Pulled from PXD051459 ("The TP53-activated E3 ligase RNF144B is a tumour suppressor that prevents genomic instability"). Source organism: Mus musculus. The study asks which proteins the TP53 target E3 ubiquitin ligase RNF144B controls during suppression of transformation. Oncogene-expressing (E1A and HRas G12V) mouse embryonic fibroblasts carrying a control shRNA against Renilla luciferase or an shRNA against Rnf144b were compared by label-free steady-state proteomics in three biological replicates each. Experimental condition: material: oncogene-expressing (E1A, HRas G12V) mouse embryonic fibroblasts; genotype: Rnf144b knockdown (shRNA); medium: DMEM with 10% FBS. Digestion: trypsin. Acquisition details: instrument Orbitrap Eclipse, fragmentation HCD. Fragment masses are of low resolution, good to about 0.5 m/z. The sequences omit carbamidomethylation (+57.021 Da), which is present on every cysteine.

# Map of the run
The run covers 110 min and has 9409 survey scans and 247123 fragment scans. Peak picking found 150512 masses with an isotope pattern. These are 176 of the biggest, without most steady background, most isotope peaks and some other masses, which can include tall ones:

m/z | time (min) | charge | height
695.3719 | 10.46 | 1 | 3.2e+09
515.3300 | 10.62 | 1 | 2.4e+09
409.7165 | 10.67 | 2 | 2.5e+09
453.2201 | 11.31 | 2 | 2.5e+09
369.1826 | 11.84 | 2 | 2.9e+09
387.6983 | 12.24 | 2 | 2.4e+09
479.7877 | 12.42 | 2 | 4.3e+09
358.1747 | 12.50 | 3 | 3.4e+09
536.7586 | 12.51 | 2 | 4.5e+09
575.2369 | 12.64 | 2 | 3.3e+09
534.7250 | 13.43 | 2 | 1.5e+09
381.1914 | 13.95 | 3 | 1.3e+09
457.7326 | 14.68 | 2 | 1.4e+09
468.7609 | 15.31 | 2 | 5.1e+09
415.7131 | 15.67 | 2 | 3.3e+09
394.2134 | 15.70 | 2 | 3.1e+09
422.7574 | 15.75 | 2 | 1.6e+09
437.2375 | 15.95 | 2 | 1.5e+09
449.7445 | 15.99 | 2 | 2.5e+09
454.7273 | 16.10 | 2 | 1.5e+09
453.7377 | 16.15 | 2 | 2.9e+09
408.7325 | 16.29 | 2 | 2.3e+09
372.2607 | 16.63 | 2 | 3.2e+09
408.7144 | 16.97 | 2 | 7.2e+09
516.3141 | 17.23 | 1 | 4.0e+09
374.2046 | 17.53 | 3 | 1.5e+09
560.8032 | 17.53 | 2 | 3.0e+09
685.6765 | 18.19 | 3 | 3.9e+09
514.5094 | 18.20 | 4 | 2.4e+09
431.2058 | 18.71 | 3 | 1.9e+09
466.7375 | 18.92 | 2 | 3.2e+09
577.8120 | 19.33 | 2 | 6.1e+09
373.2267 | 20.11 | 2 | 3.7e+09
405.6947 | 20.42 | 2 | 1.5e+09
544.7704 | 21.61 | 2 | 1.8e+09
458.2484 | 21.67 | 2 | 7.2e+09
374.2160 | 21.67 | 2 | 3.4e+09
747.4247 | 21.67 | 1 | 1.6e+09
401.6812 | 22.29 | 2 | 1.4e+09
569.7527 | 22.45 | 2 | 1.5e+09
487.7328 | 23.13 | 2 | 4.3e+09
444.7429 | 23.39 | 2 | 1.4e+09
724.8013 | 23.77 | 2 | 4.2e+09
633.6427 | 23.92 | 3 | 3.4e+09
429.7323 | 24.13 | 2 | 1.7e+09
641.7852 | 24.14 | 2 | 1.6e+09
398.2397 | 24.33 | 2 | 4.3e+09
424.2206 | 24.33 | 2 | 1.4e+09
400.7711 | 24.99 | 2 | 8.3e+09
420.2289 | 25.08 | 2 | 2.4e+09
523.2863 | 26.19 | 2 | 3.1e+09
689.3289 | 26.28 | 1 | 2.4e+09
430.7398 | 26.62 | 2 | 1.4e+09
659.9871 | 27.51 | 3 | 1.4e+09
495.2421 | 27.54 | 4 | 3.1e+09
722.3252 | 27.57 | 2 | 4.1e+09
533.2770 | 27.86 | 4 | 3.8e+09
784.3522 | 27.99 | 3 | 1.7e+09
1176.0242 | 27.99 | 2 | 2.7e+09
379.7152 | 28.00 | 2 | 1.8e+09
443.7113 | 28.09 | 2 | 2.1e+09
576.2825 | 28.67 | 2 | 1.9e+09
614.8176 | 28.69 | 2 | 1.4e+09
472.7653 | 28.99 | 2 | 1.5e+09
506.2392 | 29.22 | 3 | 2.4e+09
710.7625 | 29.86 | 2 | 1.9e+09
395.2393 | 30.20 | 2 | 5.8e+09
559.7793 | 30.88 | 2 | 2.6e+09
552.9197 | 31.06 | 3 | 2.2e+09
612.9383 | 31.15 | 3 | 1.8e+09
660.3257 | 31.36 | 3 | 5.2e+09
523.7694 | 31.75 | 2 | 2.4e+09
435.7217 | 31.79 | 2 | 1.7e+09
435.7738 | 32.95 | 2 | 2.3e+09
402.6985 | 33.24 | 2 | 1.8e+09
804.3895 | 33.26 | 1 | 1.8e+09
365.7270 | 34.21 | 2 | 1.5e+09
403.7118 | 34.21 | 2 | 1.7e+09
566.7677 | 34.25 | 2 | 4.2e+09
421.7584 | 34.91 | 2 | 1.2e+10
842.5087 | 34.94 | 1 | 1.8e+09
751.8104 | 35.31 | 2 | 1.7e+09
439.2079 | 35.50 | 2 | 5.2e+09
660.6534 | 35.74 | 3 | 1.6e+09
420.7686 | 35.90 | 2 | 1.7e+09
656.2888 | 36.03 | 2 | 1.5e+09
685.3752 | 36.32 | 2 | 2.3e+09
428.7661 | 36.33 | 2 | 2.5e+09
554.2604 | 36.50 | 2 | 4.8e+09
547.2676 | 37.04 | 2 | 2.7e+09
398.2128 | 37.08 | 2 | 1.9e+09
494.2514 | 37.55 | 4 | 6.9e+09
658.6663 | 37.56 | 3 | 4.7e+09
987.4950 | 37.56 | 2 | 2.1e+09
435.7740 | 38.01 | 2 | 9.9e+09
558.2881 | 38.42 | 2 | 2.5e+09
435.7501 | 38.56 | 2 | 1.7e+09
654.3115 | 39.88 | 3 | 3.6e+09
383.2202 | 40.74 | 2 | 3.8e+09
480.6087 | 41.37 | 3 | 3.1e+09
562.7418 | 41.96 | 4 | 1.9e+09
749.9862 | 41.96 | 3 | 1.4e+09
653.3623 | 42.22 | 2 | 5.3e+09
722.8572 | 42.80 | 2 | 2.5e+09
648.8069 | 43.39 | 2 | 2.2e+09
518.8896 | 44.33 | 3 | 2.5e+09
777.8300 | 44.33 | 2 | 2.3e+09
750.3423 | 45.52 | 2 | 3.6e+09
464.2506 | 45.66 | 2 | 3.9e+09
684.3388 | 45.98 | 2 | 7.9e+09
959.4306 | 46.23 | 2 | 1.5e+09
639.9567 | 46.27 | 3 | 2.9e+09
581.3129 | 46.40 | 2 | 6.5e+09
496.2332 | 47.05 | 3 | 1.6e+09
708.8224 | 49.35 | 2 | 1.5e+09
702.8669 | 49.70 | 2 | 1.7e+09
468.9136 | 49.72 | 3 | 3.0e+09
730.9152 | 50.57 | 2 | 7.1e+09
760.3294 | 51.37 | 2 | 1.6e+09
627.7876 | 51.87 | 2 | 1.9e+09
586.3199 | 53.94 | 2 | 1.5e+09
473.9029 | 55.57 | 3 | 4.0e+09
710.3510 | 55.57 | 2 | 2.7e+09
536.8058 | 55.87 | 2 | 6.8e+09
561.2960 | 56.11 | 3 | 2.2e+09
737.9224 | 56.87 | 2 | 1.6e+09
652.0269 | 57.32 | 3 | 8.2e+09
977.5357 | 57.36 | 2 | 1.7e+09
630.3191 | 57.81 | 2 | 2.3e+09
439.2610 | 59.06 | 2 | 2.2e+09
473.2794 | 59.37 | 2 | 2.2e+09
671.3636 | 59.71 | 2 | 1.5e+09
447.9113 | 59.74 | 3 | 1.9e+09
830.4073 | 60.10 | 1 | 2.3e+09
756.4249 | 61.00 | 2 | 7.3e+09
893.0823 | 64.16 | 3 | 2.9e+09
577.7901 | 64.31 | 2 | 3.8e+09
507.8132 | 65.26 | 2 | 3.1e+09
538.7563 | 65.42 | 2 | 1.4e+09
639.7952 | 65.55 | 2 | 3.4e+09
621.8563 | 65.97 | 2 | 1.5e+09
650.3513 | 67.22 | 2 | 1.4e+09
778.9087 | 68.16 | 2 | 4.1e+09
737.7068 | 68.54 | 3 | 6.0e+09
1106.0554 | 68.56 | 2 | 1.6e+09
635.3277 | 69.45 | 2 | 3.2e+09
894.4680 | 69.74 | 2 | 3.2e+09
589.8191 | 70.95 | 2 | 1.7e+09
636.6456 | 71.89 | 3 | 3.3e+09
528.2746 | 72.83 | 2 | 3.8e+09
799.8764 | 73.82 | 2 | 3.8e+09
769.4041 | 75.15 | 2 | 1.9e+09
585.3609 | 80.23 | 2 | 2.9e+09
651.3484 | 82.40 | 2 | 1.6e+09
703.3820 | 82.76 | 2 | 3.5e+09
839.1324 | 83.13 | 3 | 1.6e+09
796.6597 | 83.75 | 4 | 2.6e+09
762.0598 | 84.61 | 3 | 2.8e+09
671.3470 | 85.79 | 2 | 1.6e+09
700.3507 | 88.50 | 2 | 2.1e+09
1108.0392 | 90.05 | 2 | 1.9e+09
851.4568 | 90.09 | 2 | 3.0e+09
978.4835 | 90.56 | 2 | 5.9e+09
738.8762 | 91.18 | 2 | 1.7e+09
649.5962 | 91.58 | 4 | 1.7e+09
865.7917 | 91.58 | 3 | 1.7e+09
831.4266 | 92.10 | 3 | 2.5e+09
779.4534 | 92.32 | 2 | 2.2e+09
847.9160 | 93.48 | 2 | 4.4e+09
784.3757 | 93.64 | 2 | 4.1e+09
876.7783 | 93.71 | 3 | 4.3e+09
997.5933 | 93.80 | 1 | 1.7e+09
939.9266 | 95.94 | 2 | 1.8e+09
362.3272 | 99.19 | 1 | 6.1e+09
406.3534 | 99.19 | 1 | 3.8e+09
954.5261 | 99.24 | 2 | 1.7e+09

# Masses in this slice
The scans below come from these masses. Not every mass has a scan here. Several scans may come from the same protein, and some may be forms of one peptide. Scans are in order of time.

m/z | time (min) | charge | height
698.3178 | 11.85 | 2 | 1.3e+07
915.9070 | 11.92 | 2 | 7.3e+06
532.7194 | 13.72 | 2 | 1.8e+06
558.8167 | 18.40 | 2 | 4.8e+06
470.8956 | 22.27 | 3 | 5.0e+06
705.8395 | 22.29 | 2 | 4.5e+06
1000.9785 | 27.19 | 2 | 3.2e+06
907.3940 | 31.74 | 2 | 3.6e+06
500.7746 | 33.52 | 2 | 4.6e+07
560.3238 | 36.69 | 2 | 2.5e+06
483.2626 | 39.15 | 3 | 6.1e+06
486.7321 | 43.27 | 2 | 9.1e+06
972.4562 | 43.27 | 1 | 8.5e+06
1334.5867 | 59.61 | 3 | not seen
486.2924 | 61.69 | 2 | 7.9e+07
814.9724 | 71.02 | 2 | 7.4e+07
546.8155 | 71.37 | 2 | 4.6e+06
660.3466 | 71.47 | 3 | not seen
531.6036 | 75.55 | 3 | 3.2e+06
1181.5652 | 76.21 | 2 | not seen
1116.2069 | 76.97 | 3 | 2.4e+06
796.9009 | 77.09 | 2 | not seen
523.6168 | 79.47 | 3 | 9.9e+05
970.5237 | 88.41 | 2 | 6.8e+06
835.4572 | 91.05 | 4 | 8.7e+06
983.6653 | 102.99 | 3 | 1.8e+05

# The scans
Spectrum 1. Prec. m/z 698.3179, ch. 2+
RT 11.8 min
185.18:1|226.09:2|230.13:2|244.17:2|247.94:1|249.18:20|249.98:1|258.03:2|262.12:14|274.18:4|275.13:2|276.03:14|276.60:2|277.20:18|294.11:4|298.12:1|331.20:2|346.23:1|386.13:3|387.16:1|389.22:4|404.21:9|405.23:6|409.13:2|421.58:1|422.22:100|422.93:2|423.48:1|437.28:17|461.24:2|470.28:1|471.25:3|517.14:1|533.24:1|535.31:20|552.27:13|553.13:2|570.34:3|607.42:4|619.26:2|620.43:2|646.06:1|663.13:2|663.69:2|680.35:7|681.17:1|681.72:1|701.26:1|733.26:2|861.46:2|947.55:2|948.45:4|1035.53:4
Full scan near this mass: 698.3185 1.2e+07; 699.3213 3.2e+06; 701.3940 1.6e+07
Peaks accounted for: 404.21 [y3 +EQK] | 620.43 [y5 +SQ(+0.98)] | 733.26 [y6 +L] | 861.46 [y7 +Q] | 948.45 [y8 +S] | 1035.53 [y9 +S] | 274.18 [b3 +SGE] | 535.31 [b6 +SSS] | 422.22 [y7-H2O++]
Putative peptide: SGESSSQLSQ(+0.98)EQK
Certainty: more likely than not
Alternatives: SGESSSQLSQEQ(+0.98)K (less likely)

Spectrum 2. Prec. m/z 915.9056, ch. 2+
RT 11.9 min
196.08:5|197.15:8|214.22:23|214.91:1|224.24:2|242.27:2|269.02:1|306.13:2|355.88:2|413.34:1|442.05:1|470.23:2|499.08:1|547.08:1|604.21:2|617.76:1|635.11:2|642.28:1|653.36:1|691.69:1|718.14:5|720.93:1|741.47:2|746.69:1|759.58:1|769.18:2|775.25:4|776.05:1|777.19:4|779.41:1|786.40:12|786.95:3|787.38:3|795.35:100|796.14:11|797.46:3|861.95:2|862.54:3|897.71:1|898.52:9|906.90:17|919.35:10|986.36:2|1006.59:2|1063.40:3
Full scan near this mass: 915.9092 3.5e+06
Peaks accounted for: 718.14 [y10] | 775.25 [y11 +G] | 862.54 [y12 +S] | 919.35 [y13 +G] | 1006.59 [y14 +S] | 1063.40 [y15 +G] | 795.35 [y23++] | 786.40 [y23-H2O++] | 797.46 [a11] | 214.22 [a2 or y2-H2O] | 906.90 [precursor-H2O++]
Putative peptide: QIPGGGSGGGGSGSGGGGGGSGGGR
Certainty: highly likely
Alternatives: n/a

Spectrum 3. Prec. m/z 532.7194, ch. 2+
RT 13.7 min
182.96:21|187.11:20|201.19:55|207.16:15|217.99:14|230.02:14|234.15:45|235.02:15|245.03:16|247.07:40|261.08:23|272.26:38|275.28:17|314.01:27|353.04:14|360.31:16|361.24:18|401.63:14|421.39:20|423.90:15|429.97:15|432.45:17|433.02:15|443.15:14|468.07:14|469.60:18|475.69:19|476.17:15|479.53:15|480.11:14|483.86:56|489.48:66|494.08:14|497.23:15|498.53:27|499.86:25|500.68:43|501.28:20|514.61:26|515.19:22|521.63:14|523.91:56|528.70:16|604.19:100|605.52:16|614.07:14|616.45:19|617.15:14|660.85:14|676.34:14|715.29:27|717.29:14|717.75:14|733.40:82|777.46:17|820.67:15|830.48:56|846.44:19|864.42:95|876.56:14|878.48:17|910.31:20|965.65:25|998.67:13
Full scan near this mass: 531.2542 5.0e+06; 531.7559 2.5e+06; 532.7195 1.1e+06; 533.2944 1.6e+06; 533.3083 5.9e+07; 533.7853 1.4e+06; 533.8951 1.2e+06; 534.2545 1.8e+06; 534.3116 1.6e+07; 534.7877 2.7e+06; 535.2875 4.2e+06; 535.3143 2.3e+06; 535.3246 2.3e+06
Peaks accounted for: 360.31 [y3 +ANR] | 489.48 [y4 +E] | 604.19 [y5 +D] | 733.40 [y6 +E] | 864.42 [y7 +M] | 201.19 [b2 +EA] | 272.26 [y2-NH3] | 846.44 [y7-H2O] | 443.15 [b4-H2O] | 523.91 [precursor-H2O++]
Putative peptide: EAMEDEANR
Certainty: almost certain
Alternatives: n/a

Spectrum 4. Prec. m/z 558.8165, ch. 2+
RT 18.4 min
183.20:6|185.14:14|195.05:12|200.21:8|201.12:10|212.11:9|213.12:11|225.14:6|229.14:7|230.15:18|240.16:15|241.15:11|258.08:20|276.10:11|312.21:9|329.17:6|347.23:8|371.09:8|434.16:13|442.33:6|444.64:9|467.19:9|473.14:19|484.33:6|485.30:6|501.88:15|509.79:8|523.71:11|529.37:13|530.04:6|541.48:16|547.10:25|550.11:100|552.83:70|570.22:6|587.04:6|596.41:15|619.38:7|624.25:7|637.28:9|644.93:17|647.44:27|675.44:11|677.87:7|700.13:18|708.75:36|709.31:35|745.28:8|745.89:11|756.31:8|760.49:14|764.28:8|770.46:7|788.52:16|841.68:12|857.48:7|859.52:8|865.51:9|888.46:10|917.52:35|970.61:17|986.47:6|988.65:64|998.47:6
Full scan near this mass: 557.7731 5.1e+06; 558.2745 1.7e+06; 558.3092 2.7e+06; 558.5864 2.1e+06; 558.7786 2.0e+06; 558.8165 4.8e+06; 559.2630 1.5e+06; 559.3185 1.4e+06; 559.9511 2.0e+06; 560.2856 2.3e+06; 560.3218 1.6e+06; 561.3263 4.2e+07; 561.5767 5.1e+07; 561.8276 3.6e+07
Peaks accounted for: 276.10 [y2 +EK] | 347.23 [y3 +A] | 434.16 [y4 +S] | 675.44 [y6 +QL] | 788.52 [y7 +L] | 917.52 [y8 +E] | 988.65 [y9 +A] | 200.21 [b2 +KA] | 442.33 [b4 +EL] | 570.22 [b5 +Q] | 841.68 [b8 +LSA] | 970.61 [b9 +E] | 529.37 [y5-H2O] | 183.20 [b2-NH3] | 312.21 [b3-NH3] | 550.11 [precursor-H2O++]
Putative peptide: KAELQLSAEK
Certainty: almost certain
Alternatives: n/a

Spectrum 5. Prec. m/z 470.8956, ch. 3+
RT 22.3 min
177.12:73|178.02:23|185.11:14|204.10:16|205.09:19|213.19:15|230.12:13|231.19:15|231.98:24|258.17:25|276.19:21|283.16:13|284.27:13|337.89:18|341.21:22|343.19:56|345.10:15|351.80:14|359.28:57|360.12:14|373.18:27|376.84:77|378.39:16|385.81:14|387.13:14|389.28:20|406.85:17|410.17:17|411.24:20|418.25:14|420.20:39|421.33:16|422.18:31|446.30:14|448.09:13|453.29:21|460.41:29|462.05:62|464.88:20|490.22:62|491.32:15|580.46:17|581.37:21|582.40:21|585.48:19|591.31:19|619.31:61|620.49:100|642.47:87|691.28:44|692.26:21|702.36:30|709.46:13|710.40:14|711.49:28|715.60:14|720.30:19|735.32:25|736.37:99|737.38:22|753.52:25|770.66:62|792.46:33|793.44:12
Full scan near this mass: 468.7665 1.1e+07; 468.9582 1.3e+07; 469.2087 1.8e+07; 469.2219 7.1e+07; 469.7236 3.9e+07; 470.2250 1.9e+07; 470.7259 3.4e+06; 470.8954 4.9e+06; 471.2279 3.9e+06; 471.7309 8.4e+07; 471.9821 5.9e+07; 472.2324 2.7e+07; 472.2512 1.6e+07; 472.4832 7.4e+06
Peaks accounted for: 276.19 [y2 +EK] | 389.28 [y3 +L] | 460.41 [y4 +A] | 620.49 [y5 +C] | 691.28 [y6 +A] | 792.46 [y7 +T] | 258.17 [b2 +RT] | 359.28 [b3 +T] | 490.22 [b4 +M] | 619.31 [b5 +E] | 720.30 [b6 +T] | 341.21 [b3-H2O] | 230.12 [a2] | 360.12 [b3 isotope] | 491.32 [b4 isotope] | 692.26 [y6 isotope] | 793.44 [y7 isotope]
Putative peptide: RTTMETACALEK
Certainty: almost certain
Alternatives: n/a

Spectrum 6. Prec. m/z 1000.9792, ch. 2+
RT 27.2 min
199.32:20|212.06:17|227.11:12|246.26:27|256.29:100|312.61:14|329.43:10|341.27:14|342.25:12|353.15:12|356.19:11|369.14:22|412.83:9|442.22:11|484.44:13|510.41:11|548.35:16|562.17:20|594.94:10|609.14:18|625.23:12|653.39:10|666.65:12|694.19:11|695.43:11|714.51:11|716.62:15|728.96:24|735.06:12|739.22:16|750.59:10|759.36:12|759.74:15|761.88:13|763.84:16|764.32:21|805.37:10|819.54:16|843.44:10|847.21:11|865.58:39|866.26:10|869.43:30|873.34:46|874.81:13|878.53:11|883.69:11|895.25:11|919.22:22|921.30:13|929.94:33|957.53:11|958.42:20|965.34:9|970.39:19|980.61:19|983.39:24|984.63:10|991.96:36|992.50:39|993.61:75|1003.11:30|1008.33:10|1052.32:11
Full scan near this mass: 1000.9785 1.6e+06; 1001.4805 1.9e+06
Peaks accounted for: 246.26 [y2 +VK] | 548.35 [y5 +SSQ] | 764.32 [y7 +DT] | 865.58 [y8 +T] | 993.61 [y9 +Q] | 873.34 [y16++] | 929.94 [y17++ +I] | 256.29 [b3 +AAI] | 369.14 [b4 +L] | 484.44 [b5 +D] | 341.27 [a4] | 991.96 [precursor-H2O++]
Putative peptide: AAILDANDSHQTDTSSQVK
Certainty: almost certain
Alternatives: n/a

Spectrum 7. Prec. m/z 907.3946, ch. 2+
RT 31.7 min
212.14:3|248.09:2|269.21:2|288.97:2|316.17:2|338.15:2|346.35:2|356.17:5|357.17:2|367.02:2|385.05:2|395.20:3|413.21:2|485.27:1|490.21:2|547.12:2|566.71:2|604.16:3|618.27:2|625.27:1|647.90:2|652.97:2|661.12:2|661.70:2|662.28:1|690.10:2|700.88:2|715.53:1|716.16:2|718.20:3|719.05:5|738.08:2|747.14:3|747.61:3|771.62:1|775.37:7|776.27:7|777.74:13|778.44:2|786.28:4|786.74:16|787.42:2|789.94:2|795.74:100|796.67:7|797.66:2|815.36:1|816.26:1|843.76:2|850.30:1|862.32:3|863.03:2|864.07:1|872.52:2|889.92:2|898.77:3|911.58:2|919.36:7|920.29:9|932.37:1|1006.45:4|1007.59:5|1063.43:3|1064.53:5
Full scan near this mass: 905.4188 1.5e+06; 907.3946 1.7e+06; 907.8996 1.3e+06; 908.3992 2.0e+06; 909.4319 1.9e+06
Against scan 2, this peptide measures about 17.02 Da lighter. The peaks in common include that scan's y10, y11, y12, y13, y14, y15 and y23++.
Peaks accounted for: 288.97 [y3 +GGR] | 346.35 [y4 +G] | 490.21 [y6 +GS] | 547.12 [y7 +G] | 604.16 [y8 +G] | 718.20 [y10 +GG] | 775.37 [y11 +G] | 862.32 [y12 +S] | 919.36 [y13 +G] | 1006.45 [y14 +S] | 1063.43 [y15 +G] | 795.74 [y23++] | 786.74 [y23-H2O++ or y23-NH3++]
Putative peptide: (-17.03)-QIPGGGSGGGGSGSGGGGGGSGGGR
Certainty: almost certain
Alternatives: n/a

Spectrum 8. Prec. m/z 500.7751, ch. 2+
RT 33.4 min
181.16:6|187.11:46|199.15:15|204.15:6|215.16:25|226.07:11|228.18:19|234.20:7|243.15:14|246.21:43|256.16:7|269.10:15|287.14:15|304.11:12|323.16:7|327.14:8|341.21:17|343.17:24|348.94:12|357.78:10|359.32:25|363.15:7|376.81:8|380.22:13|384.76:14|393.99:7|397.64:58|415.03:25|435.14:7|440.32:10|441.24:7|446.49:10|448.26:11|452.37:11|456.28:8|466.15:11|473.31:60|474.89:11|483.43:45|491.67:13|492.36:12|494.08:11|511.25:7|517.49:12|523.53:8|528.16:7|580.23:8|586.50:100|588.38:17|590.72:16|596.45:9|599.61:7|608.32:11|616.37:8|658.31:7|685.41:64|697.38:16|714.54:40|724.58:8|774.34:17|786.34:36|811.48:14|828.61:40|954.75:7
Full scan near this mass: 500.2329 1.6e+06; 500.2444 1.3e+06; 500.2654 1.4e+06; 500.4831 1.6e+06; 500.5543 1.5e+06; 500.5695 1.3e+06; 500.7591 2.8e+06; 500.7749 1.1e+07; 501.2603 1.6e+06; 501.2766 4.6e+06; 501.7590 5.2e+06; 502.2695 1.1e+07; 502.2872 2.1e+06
Peaks accounted for: 246.21 [y2 +VK] | 359.32 [y3 +L] | 473.31 [y4 +N] | 586.50 [y5 +L] | 714.54 [y6 +Q] | 357.78 [y6++] | 828.61 [y7 +N] | 287.14 [b3 +GDN] | 528.16 [b5 +QL] | 228.18 [y2-H2O] | 341.21 [y3-H2O] | 456.28 [y4-NH3] | 811.48 [y7-NH3] | 269.10 [b3-H2O] | 511.25 [b5-NH3] | 491.67 [precursor-H2O++]
Putative peptide: GDNQLNLVK
Certainty: highly likely
Alternatives: n/a

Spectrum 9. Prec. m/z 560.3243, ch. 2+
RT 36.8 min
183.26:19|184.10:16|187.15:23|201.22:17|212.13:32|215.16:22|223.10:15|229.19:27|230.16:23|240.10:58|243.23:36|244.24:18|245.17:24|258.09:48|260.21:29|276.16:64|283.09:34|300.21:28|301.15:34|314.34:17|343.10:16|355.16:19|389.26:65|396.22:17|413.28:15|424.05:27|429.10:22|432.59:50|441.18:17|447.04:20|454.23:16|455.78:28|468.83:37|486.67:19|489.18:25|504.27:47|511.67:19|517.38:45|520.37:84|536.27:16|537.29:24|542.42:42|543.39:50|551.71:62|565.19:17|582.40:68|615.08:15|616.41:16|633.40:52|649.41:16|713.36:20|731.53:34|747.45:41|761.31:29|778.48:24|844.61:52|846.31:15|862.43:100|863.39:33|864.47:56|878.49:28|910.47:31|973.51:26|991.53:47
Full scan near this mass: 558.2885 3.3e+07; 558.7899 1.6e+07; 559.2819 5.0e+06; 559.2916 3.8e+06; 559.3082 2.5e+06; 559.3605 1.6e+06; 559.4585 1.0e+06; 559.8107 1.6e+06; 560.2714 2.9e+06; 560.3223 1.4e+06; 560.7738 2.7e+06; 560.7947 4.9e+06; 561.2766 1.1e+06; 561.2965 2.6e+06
Peaks accounted for: 616.41 [y5] | 991.53 [y8 +FID] | 504.27 [b4] | 973.51 [b8] | 276.16 [y2 or b2] | 389.26 [y3 or b3] | 713.36 [b6-H2O or y6-H2O] | 731.53 [y6 or b6] | 844.61 [y7 or b7] | 551.71 [precursor-H2O++]
Putative peptide: KFIDQVIEK
Certainty: almost certain
Alternatives: n/a

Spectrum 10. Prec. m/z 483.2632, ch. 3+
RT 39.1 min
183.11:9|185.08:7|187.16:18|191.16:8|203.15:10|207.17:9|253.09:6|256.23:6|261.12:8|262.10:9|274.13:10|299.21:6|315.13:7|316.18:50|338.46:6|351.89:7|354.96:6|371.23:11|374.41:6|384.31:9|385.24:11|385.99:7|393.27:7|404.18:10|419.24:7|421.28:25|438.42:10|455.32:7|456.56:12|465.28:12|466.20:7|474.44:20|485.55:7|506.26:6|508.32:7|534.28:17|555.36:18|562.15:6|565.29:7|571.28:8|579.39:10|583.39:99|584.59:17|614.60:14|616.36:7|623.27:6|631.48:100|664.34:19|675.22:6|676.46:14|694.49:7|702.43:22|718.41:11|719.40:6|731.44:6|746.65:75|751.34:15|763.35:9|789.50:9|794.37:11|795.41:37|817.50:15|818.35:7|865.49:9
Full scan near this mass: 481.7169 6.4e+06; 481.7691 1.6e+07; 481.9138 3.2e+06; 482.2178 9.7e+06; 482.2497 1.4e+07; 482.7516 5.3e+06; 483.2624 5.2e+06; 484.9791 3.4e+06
Peaks accounted for: 261.12 [y2 +NK] | 421.28 [y3 +C] | 534.28 [y4 +L] | 631.48 [y5 +P] | 316.18 [y5++] | 702.43 [y6 +A] | 351.89 [y6++] | 865.49 [y7 +Y] | 385.24 [b3 +REV] | 583.39 [b5 +VV] | 746.65 [b6 +Y] | 817.50 [b7 +A] | 404.18 [y3-NH3] | 584.59 [b5 isotope] | 818.35 [b7 isotope]
Putative peptide: REVVVYAPLCNK
Certainty: almost certain
Alternatives: n/a

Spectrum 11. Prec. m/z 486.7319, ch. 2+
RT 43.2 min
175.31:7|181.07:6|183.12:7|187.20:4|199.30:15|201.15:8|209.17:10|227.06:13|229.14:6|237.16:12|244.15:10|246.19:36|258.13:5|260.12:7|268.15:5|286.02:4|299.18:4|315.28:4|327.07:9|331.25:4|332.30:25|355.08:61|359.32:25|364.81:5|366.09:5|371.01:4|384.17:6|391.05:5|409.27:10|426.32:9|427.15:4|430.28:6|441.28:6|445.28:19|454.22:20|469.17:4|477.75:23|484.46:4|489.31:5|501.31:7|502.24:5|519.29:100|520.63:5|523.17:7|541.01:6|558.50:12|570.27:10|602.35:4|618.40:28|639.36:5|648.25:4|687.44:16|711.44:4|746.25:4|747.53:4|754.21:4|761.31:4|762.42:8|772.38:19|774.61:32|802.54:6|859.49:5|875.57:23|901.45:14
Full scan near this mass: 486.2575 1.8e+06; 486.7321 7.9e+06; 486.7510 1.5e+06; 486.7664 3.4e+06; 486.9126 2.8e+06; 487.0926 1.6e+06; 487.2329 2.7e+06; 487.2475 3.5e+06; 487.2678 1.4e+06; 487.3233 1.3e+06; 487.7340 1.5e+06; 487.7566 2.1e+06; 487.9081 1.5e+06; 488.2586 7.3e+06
Peaks accounted for: 246.19 [y2 +AR] | 359.32 [y3 +I] | 519.29 [y4 +C] | 260.12 [y4++] | 618.40 [y5 +V] | 227.06 [b2 +(-17.03)-QD] | 355.08 [b3 +Q] | 454.22 [b4 +V] | 229.14 [y2-NH3] | 501.31 [y4-H2O] | 209.17 [b2-H2O] | 327.07 [a3] | 477.75 [precursor-H2O++]
Putative peptide: (-17.03)-QDQVCIAR
Certainty: almost certain
Alternatives: n/a

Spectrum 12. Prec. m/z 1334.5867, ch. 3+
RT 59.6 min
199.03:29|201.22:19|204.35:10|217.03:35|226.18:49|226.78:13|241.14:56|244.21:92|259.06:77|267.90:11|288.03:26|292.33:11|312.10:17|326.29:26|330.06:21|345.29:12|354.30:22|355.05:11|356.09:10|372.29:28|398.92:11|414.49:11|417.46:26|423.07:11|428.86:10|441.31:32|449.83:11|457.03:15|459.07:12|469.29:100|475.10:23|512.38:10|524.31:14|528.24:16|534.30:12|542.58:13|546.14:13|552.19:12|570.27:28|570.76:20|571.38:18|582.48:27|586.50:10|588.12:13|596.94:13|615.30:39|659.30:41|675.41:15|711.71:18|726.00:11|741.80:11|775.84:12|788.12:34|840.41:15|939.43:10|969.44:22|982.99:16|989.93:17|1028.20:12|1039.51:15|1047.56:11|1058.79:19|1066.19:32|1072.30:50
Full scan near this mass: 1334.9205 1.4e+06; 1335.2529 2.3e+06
Peaks accounted for: 244.21 [y2 +PK] | 372.29 [y3 +K] | 469.29 [y4 +P] | 582.48 [y5 +I] | 840.41 [y7 +EE] | 969.44 [y8 +E] | 1072.30 [y30+++] | 259.06 [b2 +EE] | 659.30 [b6] | 226.18 [y2-H2O] | 354.30 [y3-H2O] | 241.14 [b2-H2O] | 570.27 [b5-H2O]
Putative peptide: EEISEAEPGGGSSGDGRPPEESTQEMMEEEEEIPKPK
Certainty: highly likely
Alternatives: n/a

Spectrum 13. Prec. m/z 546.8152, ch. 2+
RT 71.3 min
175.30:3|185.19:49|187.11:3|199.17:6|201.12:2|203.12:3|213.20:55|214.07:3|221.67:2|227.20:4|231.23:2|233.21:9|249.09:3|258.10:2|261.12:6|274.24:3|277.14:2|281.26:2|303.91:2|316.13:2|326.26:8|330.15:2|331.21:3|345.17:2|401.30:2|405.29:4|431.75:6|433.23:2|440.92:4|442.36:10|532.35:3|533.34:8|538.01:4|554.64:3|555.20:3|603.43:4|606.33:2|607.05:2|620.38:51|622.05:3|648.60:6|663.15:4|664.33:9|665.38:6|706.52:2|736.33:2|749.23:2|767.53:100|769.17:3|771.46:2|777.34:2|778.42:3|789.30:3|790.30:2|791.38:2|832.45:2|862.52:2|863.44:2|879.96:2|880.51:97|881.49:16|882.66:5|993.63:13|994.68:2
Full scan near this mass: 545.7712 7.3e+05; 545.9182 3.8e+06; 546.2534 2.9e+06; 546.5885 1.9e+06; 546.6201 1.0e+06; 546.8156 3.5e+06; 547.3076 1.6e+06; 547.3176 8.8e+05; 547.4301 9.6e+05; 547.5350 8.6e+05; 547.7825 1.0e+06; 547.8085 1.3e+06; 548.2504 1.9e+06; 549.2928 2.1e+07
Peaks accounted for: 175.30 [y1 +R] | 274.24 [y2 +V] | 405.29 [y3 +M] | 533.34 [y4 +Q] | 620.38 [y5 +S] | 767.53 [y6 +F] | 880.51 [y7 +I] | 993.63 [y8 +L] | 213.20 [b2 +VL] | 326.26 [b3 +I] | 603.43 [y5-NH3] | 862.52 [y7-H2O] | 185.19 [a2] | 881.49 [y7 isotope] | 994.68 [y8 isotope]
Putative peptide: VLIFSQMVR
Certainty: almost certain
Alternatives: n/a

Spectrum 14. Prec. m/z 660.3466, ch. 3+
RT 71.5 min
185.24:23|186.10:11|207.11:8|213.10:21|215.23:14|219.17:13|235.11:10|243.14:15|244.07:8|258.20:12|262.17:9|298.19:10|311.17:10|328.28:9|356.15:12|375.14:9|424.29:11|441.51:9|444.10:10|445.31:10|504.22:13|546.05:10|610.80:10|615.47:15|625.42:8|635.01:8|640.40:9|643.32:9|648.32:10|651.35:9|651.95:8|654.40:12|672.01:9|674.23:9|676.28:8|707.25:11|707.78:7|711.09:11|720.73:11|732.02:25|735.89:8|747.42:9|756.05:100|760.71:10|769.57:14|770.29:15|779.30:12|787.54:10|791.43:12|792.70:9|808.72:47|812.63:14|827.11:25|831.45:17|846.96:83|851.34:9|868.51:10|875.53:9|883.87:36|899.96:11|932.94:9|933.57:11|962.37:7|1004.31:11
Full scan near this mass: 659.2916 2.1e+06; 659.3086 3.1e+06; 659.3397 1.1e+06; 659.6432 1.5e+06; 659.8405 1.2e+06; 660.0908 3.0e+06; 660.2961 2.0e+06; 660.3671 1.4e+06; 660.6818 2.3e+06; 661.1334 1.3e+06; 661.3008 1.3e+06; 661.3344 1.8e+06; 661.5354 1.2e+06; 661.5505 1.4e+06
Peaks accounted for: 262.17 [y2 +DK] | 375.14 [y3 +L] | 707.78 [y12++] | 756.05 [y13++ +P] | 812.63 [y14++ +L] | 933.57 [y17++ +GAN] | 356.15 [b4] | 654.40 [precursor-H2O+++]
Putative peptide: LGANLPCEADVHTLILDK
Certainty: more likely than not
Alternatives: n/a

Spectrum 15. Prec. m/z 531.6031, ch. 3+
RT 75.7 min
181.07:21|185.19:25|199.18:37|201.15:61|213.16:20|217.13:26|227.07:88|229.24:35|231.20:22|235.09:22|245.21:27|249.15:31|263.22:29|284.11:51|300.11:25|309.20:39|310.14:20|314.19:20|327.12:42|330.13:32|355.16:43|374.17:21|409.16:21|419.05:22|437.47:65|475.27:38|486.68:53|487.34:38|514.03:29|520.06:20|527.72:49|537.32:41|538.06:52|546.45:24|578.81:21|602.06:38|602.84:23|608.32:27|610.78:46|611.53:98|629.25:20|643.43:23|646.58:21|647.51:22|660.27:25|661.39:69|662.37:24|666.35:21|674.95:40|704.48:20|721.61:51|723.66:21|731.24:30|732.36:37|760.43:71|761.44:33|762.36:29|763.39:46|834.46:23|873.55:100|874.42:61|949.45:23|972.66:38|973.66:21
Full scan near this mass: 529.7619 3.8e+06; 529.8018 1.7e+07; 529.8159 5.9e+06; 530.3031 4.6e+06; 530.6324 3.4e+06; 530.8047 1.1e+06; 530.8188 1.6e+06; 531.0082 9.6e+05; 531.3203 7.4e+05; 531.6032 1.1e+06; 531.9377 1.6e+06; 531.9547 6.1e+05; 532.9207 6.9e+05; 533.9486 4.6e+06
Peaks accounted for: 409.16 [y3 +YVK] | 546.45 [y4 +H] | 661.39 [y5 +D] | 760.43 [y6 +V] | 873.55 [y7 +L] | 437.47 [y7++] | 972.66 [y8 +V] | 486.68 [y8++] | 537.32 [y9++ +T] | 610.78 [y10++ +F] | 646.58 [y11++ +A] | 732.36 [y13++ +N(+0.98)G] | 245.21 [b2 +EN(+0.98)] | 520.06 [b5 +GAF] | 643.43 [y5-H2O] | 217.13 [a2] | 723.66 [y13-H2O++ or b13++] | 662.37 [y5 isotope] | 761.44 [y6 isotope] | 874.42 [y7 isotope] | 973.66 [y8 isotope]
Putative peptide: EN(+0.98)GAFTVLVDHYVK
Certainty: almost certain
Alternatives: n/a

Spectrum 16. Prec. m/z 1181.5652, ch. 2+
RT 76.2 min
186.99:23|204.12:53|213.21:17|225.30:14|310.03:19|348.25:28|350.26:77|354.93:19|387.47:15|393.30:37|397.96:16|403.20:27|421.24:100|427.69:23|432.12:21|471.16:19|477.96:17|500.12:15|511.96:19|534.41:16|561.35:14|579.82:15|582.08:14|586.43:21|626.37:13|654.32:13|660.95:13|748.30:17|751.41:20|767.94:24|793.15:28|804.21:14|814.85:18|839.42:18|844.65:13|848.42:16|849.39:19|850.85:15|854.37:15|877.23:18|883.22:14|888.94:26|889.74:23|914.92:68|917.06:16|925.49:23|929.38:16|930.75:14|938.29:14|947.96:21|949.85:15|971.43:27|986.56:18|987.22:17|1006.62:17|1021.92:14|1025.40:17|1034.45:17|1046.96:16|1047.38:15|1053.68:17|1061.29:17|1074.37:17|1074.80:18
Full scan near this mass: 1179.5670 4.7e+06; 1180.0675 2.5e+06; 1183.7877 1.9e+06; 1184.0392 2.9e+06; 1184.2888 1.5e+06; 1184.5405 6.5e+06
Peaks accounted for: 748.30 [y5] | 849.39 [y6 +T] | 986.56 [y7 +H] | 751.41 [y12++] | 914.92 [y15++ +PTE] | 186.99 [b2 +SV] | 350.26 [b3 +Y] | 421.24 [b4 +A] | 534.41 [b5 +L] | 403.20 [b4-H2O] | 393.30 [a4]
Putative peptide: SVYALPTESIAPFHTCYYSR
Certainty: highly likely
Alternatives: n/a

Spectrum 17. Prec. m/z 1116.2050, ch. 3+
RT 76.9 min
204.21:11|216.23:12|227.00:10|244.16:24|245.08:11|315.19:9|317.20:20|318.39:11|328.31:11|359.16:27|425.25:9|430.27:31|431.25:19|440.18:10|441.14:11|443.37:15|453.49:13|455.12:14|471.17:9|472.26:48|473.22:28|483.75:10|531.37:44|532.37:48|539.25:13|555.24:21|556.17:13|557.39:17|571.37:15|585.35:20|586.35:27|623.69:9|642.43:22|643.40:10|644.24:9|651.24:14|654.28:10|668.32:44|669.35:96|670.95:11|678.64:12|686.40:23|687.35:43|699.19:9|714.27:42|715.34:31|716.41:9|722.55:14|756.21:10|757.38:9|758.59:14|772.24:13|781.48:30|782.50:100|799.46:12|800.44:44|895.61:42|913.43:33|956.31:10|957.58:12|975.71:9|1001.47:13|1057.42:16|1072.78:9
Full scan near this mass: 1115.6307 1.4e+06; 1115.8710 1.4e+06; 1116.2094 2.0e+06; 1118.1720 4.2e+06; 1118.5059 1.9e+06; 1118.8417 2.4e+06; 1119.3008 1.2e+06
Peaks accounted for: 244.16 [y2 +PK] | 315.19 [y3 +A] | 714.27 [y7] | 956.31 [y10 +GGQ] | 1057.42 [y11 +T] | 586.35 [y12++ +N] | 216.23 [b2 +SQ] | 571.37 [b5 +EIL] | 957.58 [b9] | 440.18 [b4-H2O] | 317.20 [a3]
Putative peptide: SQEILSQGNPFMGVSATGVSPSNTGGQPSQSAPK selected as M+1
Certainty: about even
Alternatives: SQEILSQGNPFMGVSATGVSPSN(+0.98)TGGQPSQSAPK (less likely)

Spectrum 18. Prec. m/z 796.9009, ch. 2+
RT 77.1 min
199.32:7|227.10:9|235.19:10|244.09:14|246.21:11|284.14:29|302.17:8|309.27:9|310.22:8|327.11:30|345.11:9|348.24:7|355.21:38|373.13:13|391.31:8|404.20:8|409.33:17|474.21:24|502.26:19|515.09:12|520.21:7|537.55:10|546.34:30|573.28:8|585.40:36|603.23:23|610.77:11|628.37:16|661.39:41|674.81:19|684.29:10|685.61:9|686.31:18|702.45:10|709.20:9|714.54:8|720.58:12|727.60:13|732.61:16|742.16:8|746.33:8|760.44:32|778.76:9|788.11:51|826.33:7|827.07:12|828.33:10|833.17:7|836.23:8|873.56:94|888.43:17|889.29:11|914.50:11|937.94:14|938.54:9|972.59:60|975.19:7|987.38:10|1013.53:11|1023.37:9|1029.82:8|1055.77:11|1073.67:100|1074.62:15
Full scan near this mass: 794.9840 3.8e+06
Same neutral mass as scan 15, in a different charge state. The peaks in common include that scan's y3, y4, y5, y6, y7, y8, y9++ and y13++.
Peaks accounted for: 246.21 [y2 +VK] | 409.33 [y3 +Y] | 546.34 [y4 +H] | 661.39 [y5 +D] | 760.44 [y6 +V] | 873.56 [y7 +L] | 972.59 [y8 +V] | 1073.67 [y9 +T] | 537.55 [y9++] | 732.61 [y13++] | 302.17 [b3 +EN(+0.98)G] | 373.13 [b4 +A] | 520.21 [b5 +F] | 391.31 [y3-H2O] | 227.10 [b2-H2O] | 284.14 [b3-H2O] | 355.21 [b4-H2O] | 502.26 [b5-H2O] | 603.23 [b6-H2O] | 702.45 [b7-H2O] | 914.50 [b9-H2O] | 345.11 [a4] | 788.11 [precursor-H2O++] | 1074.62 [y9 isotope]
Putative peptide: EN(+0.98)GAFTVLVDHYVK
Certainty: almost certain
Alternatives: n/a

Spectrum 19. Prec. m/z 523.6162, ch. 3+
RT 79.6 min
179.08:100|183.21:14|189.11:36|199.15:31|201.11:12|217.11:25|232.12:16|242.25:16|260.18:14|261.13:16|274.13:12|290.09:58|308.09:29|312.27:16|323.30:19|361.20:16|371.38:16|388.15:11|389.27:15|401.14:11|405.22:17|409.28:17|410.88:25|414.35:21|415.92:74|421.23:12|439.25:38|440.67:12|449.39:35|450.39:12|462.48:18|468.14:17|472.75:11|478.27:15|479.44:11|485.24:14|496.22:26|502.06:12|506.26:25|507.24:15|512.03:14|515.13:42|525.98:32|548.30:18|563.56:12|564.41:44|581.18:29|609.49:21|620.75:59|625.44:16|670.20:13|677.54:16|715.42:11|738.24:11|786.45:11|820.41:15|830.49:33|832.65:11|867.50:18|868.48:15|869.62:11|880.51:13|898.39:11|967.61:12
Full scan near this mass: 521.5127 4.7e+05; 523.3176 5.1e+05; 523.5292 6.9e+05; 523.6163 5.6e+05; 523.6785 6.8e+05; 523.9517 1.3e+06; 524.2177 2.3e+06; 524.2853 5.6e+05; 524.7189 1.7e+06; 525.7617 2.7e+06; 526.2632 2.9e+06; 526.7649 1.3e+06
Peaks accounted for: 260.18 [y2 +LK] | 389.27 [y3 +E] | 625.44 [y5 +VH] | 867.50 [y7 +EI] | 290.09 [y7+++] | 620.75 [y10++ +LCV] | 217.11 [b2 +DT] | 415.92 [b7++] | 472.75 [b8++ +I] | 199.15 [b2-H2O] | 189.11 [a2]
Putative peptide: DTLLCVEIVHELK
Certainty: almost certain
Alternatives: n/a

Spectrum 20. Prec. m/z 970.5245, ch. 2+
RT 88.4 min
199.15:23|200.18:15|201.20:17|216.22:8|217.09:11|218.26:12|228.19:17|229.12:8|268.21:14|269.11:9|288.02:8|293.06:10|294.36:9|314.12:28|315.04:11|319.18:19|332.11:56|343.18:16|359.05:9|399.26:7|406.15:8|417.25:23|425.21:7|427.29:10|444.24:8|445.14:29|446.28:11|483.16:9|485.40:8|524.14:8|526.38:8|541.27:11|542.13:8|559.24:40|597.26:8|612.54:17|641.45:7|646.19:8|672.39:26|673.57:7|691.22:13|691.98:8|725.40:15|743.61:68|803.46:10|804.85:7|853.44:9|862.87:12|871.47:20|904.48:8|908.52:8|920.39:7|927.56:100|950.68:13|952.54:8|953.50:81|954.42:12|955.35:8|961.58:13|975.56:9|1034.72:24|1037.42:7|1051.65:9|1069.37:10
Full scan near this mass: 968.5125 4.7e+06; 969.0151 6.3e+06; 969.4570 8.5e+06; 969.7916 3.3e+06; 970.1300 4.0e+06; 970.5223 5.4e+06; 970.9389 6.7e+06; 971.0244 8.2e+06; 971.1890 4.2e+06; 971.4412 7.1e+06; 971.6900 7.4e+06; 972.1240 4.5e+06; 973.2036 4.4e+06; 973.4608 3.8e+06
Peaks accounted for: 218.26 [y2 +AK] | 319.18 [y3 +T] | 646.19 [y6 +TLL] | 743.61 [y7 +P] | 871.47 [y8 +K] | 1034.72 [y9 +Y] | 804.85 [y14++] | 217.09 [b2 +DT] | 332.11 [b3 +D] | 445.14 [b4 +I] | 559.24 [b5 +N] | 672.39 [b6 +I] | 1069.37 [b9 +FSY] | 201.20 [y2-NH3] | 725.40 [y7-H2O] | 199.15 [b2-H2O] | 314.12 [b3-H2O] | 541.27 [b5-H2O] | 417.25 [a4] | 427.29 [b4-H2O or y8-H2O++] | 961.58 [precursor-H2O++] | 446.28 [b4 isotope] | 673.57 [b6 isotope]
Putative peptide: DTDINIFSYKPTLLTAK
Certainty: almost certain
Alternatives: n/a

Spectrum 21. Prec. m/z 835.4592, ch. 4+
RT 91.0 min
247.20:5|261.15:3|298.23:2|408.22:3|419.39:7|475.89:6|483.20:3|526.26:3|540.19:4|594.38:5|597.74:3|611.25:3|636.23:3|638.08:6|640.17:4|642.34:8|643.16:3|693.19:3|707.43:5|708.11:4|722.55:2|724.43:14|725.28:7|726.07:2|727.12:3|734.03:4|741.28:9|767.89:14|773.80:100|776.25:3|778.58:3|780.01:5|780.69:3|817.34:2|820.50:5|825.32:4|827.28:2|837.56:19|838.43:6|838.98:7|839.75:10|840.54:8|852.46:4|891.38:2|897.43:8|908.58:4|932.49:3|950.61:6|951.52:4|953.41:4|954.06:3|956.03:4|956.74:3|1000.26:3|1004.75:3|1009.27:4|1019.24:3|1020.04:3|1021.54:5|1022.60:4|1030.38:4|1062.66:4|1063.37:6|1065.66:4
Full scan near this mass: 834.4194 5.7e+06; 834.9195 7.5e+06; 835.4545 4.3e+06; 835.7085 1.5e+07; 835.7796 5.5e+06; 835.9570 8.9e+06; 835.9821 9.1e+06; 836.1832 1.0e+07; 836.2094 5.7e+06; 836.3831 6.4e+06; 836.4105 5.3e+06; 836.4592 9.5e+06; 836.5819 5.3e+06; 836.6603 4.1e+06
Peaks accounted for: 261.15 [y2 +NK] | 408.22 [y3 +F] | 642.34 [y5 +PH] | 852.46 [y7 +PL] | 839.75 [y14++] | 897.43 [y15++ +N] | 1019.24 [y17++ +ML] | 741.28 [y19+++ +PS] | 611.25 [b7] | 724.43 [b8 +I] | 837.56 [b9 +I] | 950.61 [b10 +L] | 1021.54 [b11 +A] | 820.50 [b9-NH3] | 767.89 [y20-NH3+++ or y20-H2O+++] | 773.80 [b16++ or y20+++] | 643.16 [y5 isotope] | 725.28 [b8 isotope] | 838.43 [b9 isotope] | 951.52 [b10 isotope] | 1022.60 [b11 isotope]
Putative peptide: GPVTNAAIILAPPSMLNPEFRPSLPLPHFNK
Certainty: almost certain
Alternatives: n/a

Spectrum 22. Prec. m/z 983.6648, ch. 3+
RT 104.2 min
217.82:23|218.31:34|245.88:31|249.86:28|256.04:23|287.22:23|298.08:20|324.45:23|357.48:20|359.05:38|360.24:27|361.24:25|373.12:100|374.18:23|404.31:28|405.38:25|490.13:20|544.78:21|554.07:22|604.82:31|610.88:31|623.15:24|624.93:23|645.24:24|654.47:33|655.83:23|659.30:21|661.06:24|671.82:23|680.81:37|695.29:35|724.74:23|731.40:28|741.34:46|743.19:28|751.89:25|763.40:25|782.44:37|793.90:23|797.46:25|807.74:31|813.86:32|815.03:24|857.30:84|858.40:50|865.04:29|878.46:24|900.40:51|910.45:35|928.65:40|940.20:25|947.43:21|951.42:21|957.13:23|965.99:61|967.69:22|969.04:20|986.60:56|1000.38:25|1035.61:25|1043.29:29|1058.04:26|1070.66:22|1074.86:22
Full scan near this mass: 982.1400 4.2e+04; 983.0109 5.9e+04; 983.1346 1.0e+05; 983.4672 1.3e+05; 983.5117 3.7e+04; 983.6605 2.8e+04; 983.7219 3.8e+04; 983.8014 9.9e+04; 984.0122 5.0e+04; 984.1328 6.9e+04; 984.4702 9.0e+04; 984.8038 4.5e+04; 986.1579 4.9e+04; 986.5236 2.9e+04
Peaks accounted for: no ion series assigned
Putative peptide: no reliable match

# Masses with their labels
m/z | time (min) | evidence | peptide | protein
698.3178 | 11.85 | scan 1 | SGESSSQLSQ(+0.98)EQK (site uncertain) | Ppp1r21
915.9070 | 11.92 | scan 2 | QIPGGGSGGGGSGSGGGGGGSGGGR | Srp68
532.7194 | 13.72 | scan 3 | EAMEDEANR | Magee1
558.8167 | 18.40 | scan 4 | KAELQLSAEK | Haus1
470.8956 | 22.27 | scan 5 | RTTMETACALEK | Fbxo22
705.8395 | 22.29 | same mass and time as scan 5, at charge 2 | RTTMETACALEK | Fbxo22
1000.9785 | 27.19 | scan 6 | AAILDANDSHQTDTSSQVK | Srp68
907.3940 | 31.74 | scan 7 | (-17.03)-QIPGGGSGGGGSGSGGGGGGSGGGR | Srp68
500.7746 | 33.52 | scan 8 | GDNQLNLVK | Iars1
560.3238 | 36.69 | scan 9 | KFIDQVIEK | Parn
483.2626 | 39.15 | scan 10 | REVVVYAPLCNK | Hells
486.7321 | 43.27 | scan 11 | (-17.03)-QDQVCIAR | Gspt1 (or a close relative)
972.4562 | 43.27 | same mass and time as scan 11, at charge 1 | (-17.03)-QDQVCIAR | Gspt1 (or a close relative)
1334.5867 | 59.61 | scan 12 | EEISEAEPGGGSSGDGRPPEESTQEMMEEEEEIPKPK | Gspt1
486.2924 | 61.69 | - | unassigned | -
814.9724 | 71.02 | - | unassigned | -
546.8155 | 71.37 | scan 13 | VLIFSQMVR | Chd8 (or a close relative)
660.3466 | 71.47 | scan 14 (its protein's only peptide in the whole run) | LGANLPCEADVHTLILDK (uncertain) | Cep97, if the peptide is right (rests on one peptide)
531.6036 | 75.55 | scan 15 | EN(+0.98)GAFTVLVDHYVK | Iars1
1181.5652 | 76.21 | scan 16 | SVYALPTESIAPFHTCYYSR | Cmtr1
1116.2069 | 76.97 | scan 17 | SQEILSQGNPFMGVSATGVSPSNTGGQPSQSAPK selected as M+1 (only a guess) | Chd8, if the peptide is right
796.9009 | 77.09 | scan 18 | EN(+0.98)GAFTVLVDHYVK | Iars1
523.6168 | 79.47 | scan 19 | DTLLCVEIVHELK | Cmtr1
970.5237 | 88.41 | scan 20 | DTDINIFSYKPTLLTAK | Cmtr1
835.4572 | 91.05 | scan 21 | GPVTNAAIILAPPSMLNPEFRPSLPLPHFNK | Wdr18
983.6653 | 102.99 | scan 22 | unassigned | -

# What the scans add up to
- Scans 2, 6 and 7: 2 peptides of Signal recognition particle subunit SRP68 (Srp68, Q8BMA6). These scans cover residues 6-30 and 529-547 of its 625 residues.
- Scans 8, 15 and 18: 2 peptides of Isoleucine--tRNA ligase, cytoplasmic (Iars1, Q8BU30). These scans cover residues 301-314 and 1105-1113 of its 1262 residues.
- Scans 11 and 12: 2 peptides of Eukaryotic peptide chain release factor GTP-binding subunit ERF3A (Gspt1, Q8R050). These scans cover residues 162-198 and 586-593 of its 636 residues. 1 of the peptides could also come from a close relative.
- Scans 16, 19 and 20: 3 peptides of Cap-specific mRNA (nucleoside-2'-O-)-methyltransferase 1 (Cmtr1, Q9DBC3). These scans cover residues 563-579, 633-645 and 778-797 of its 837 residues.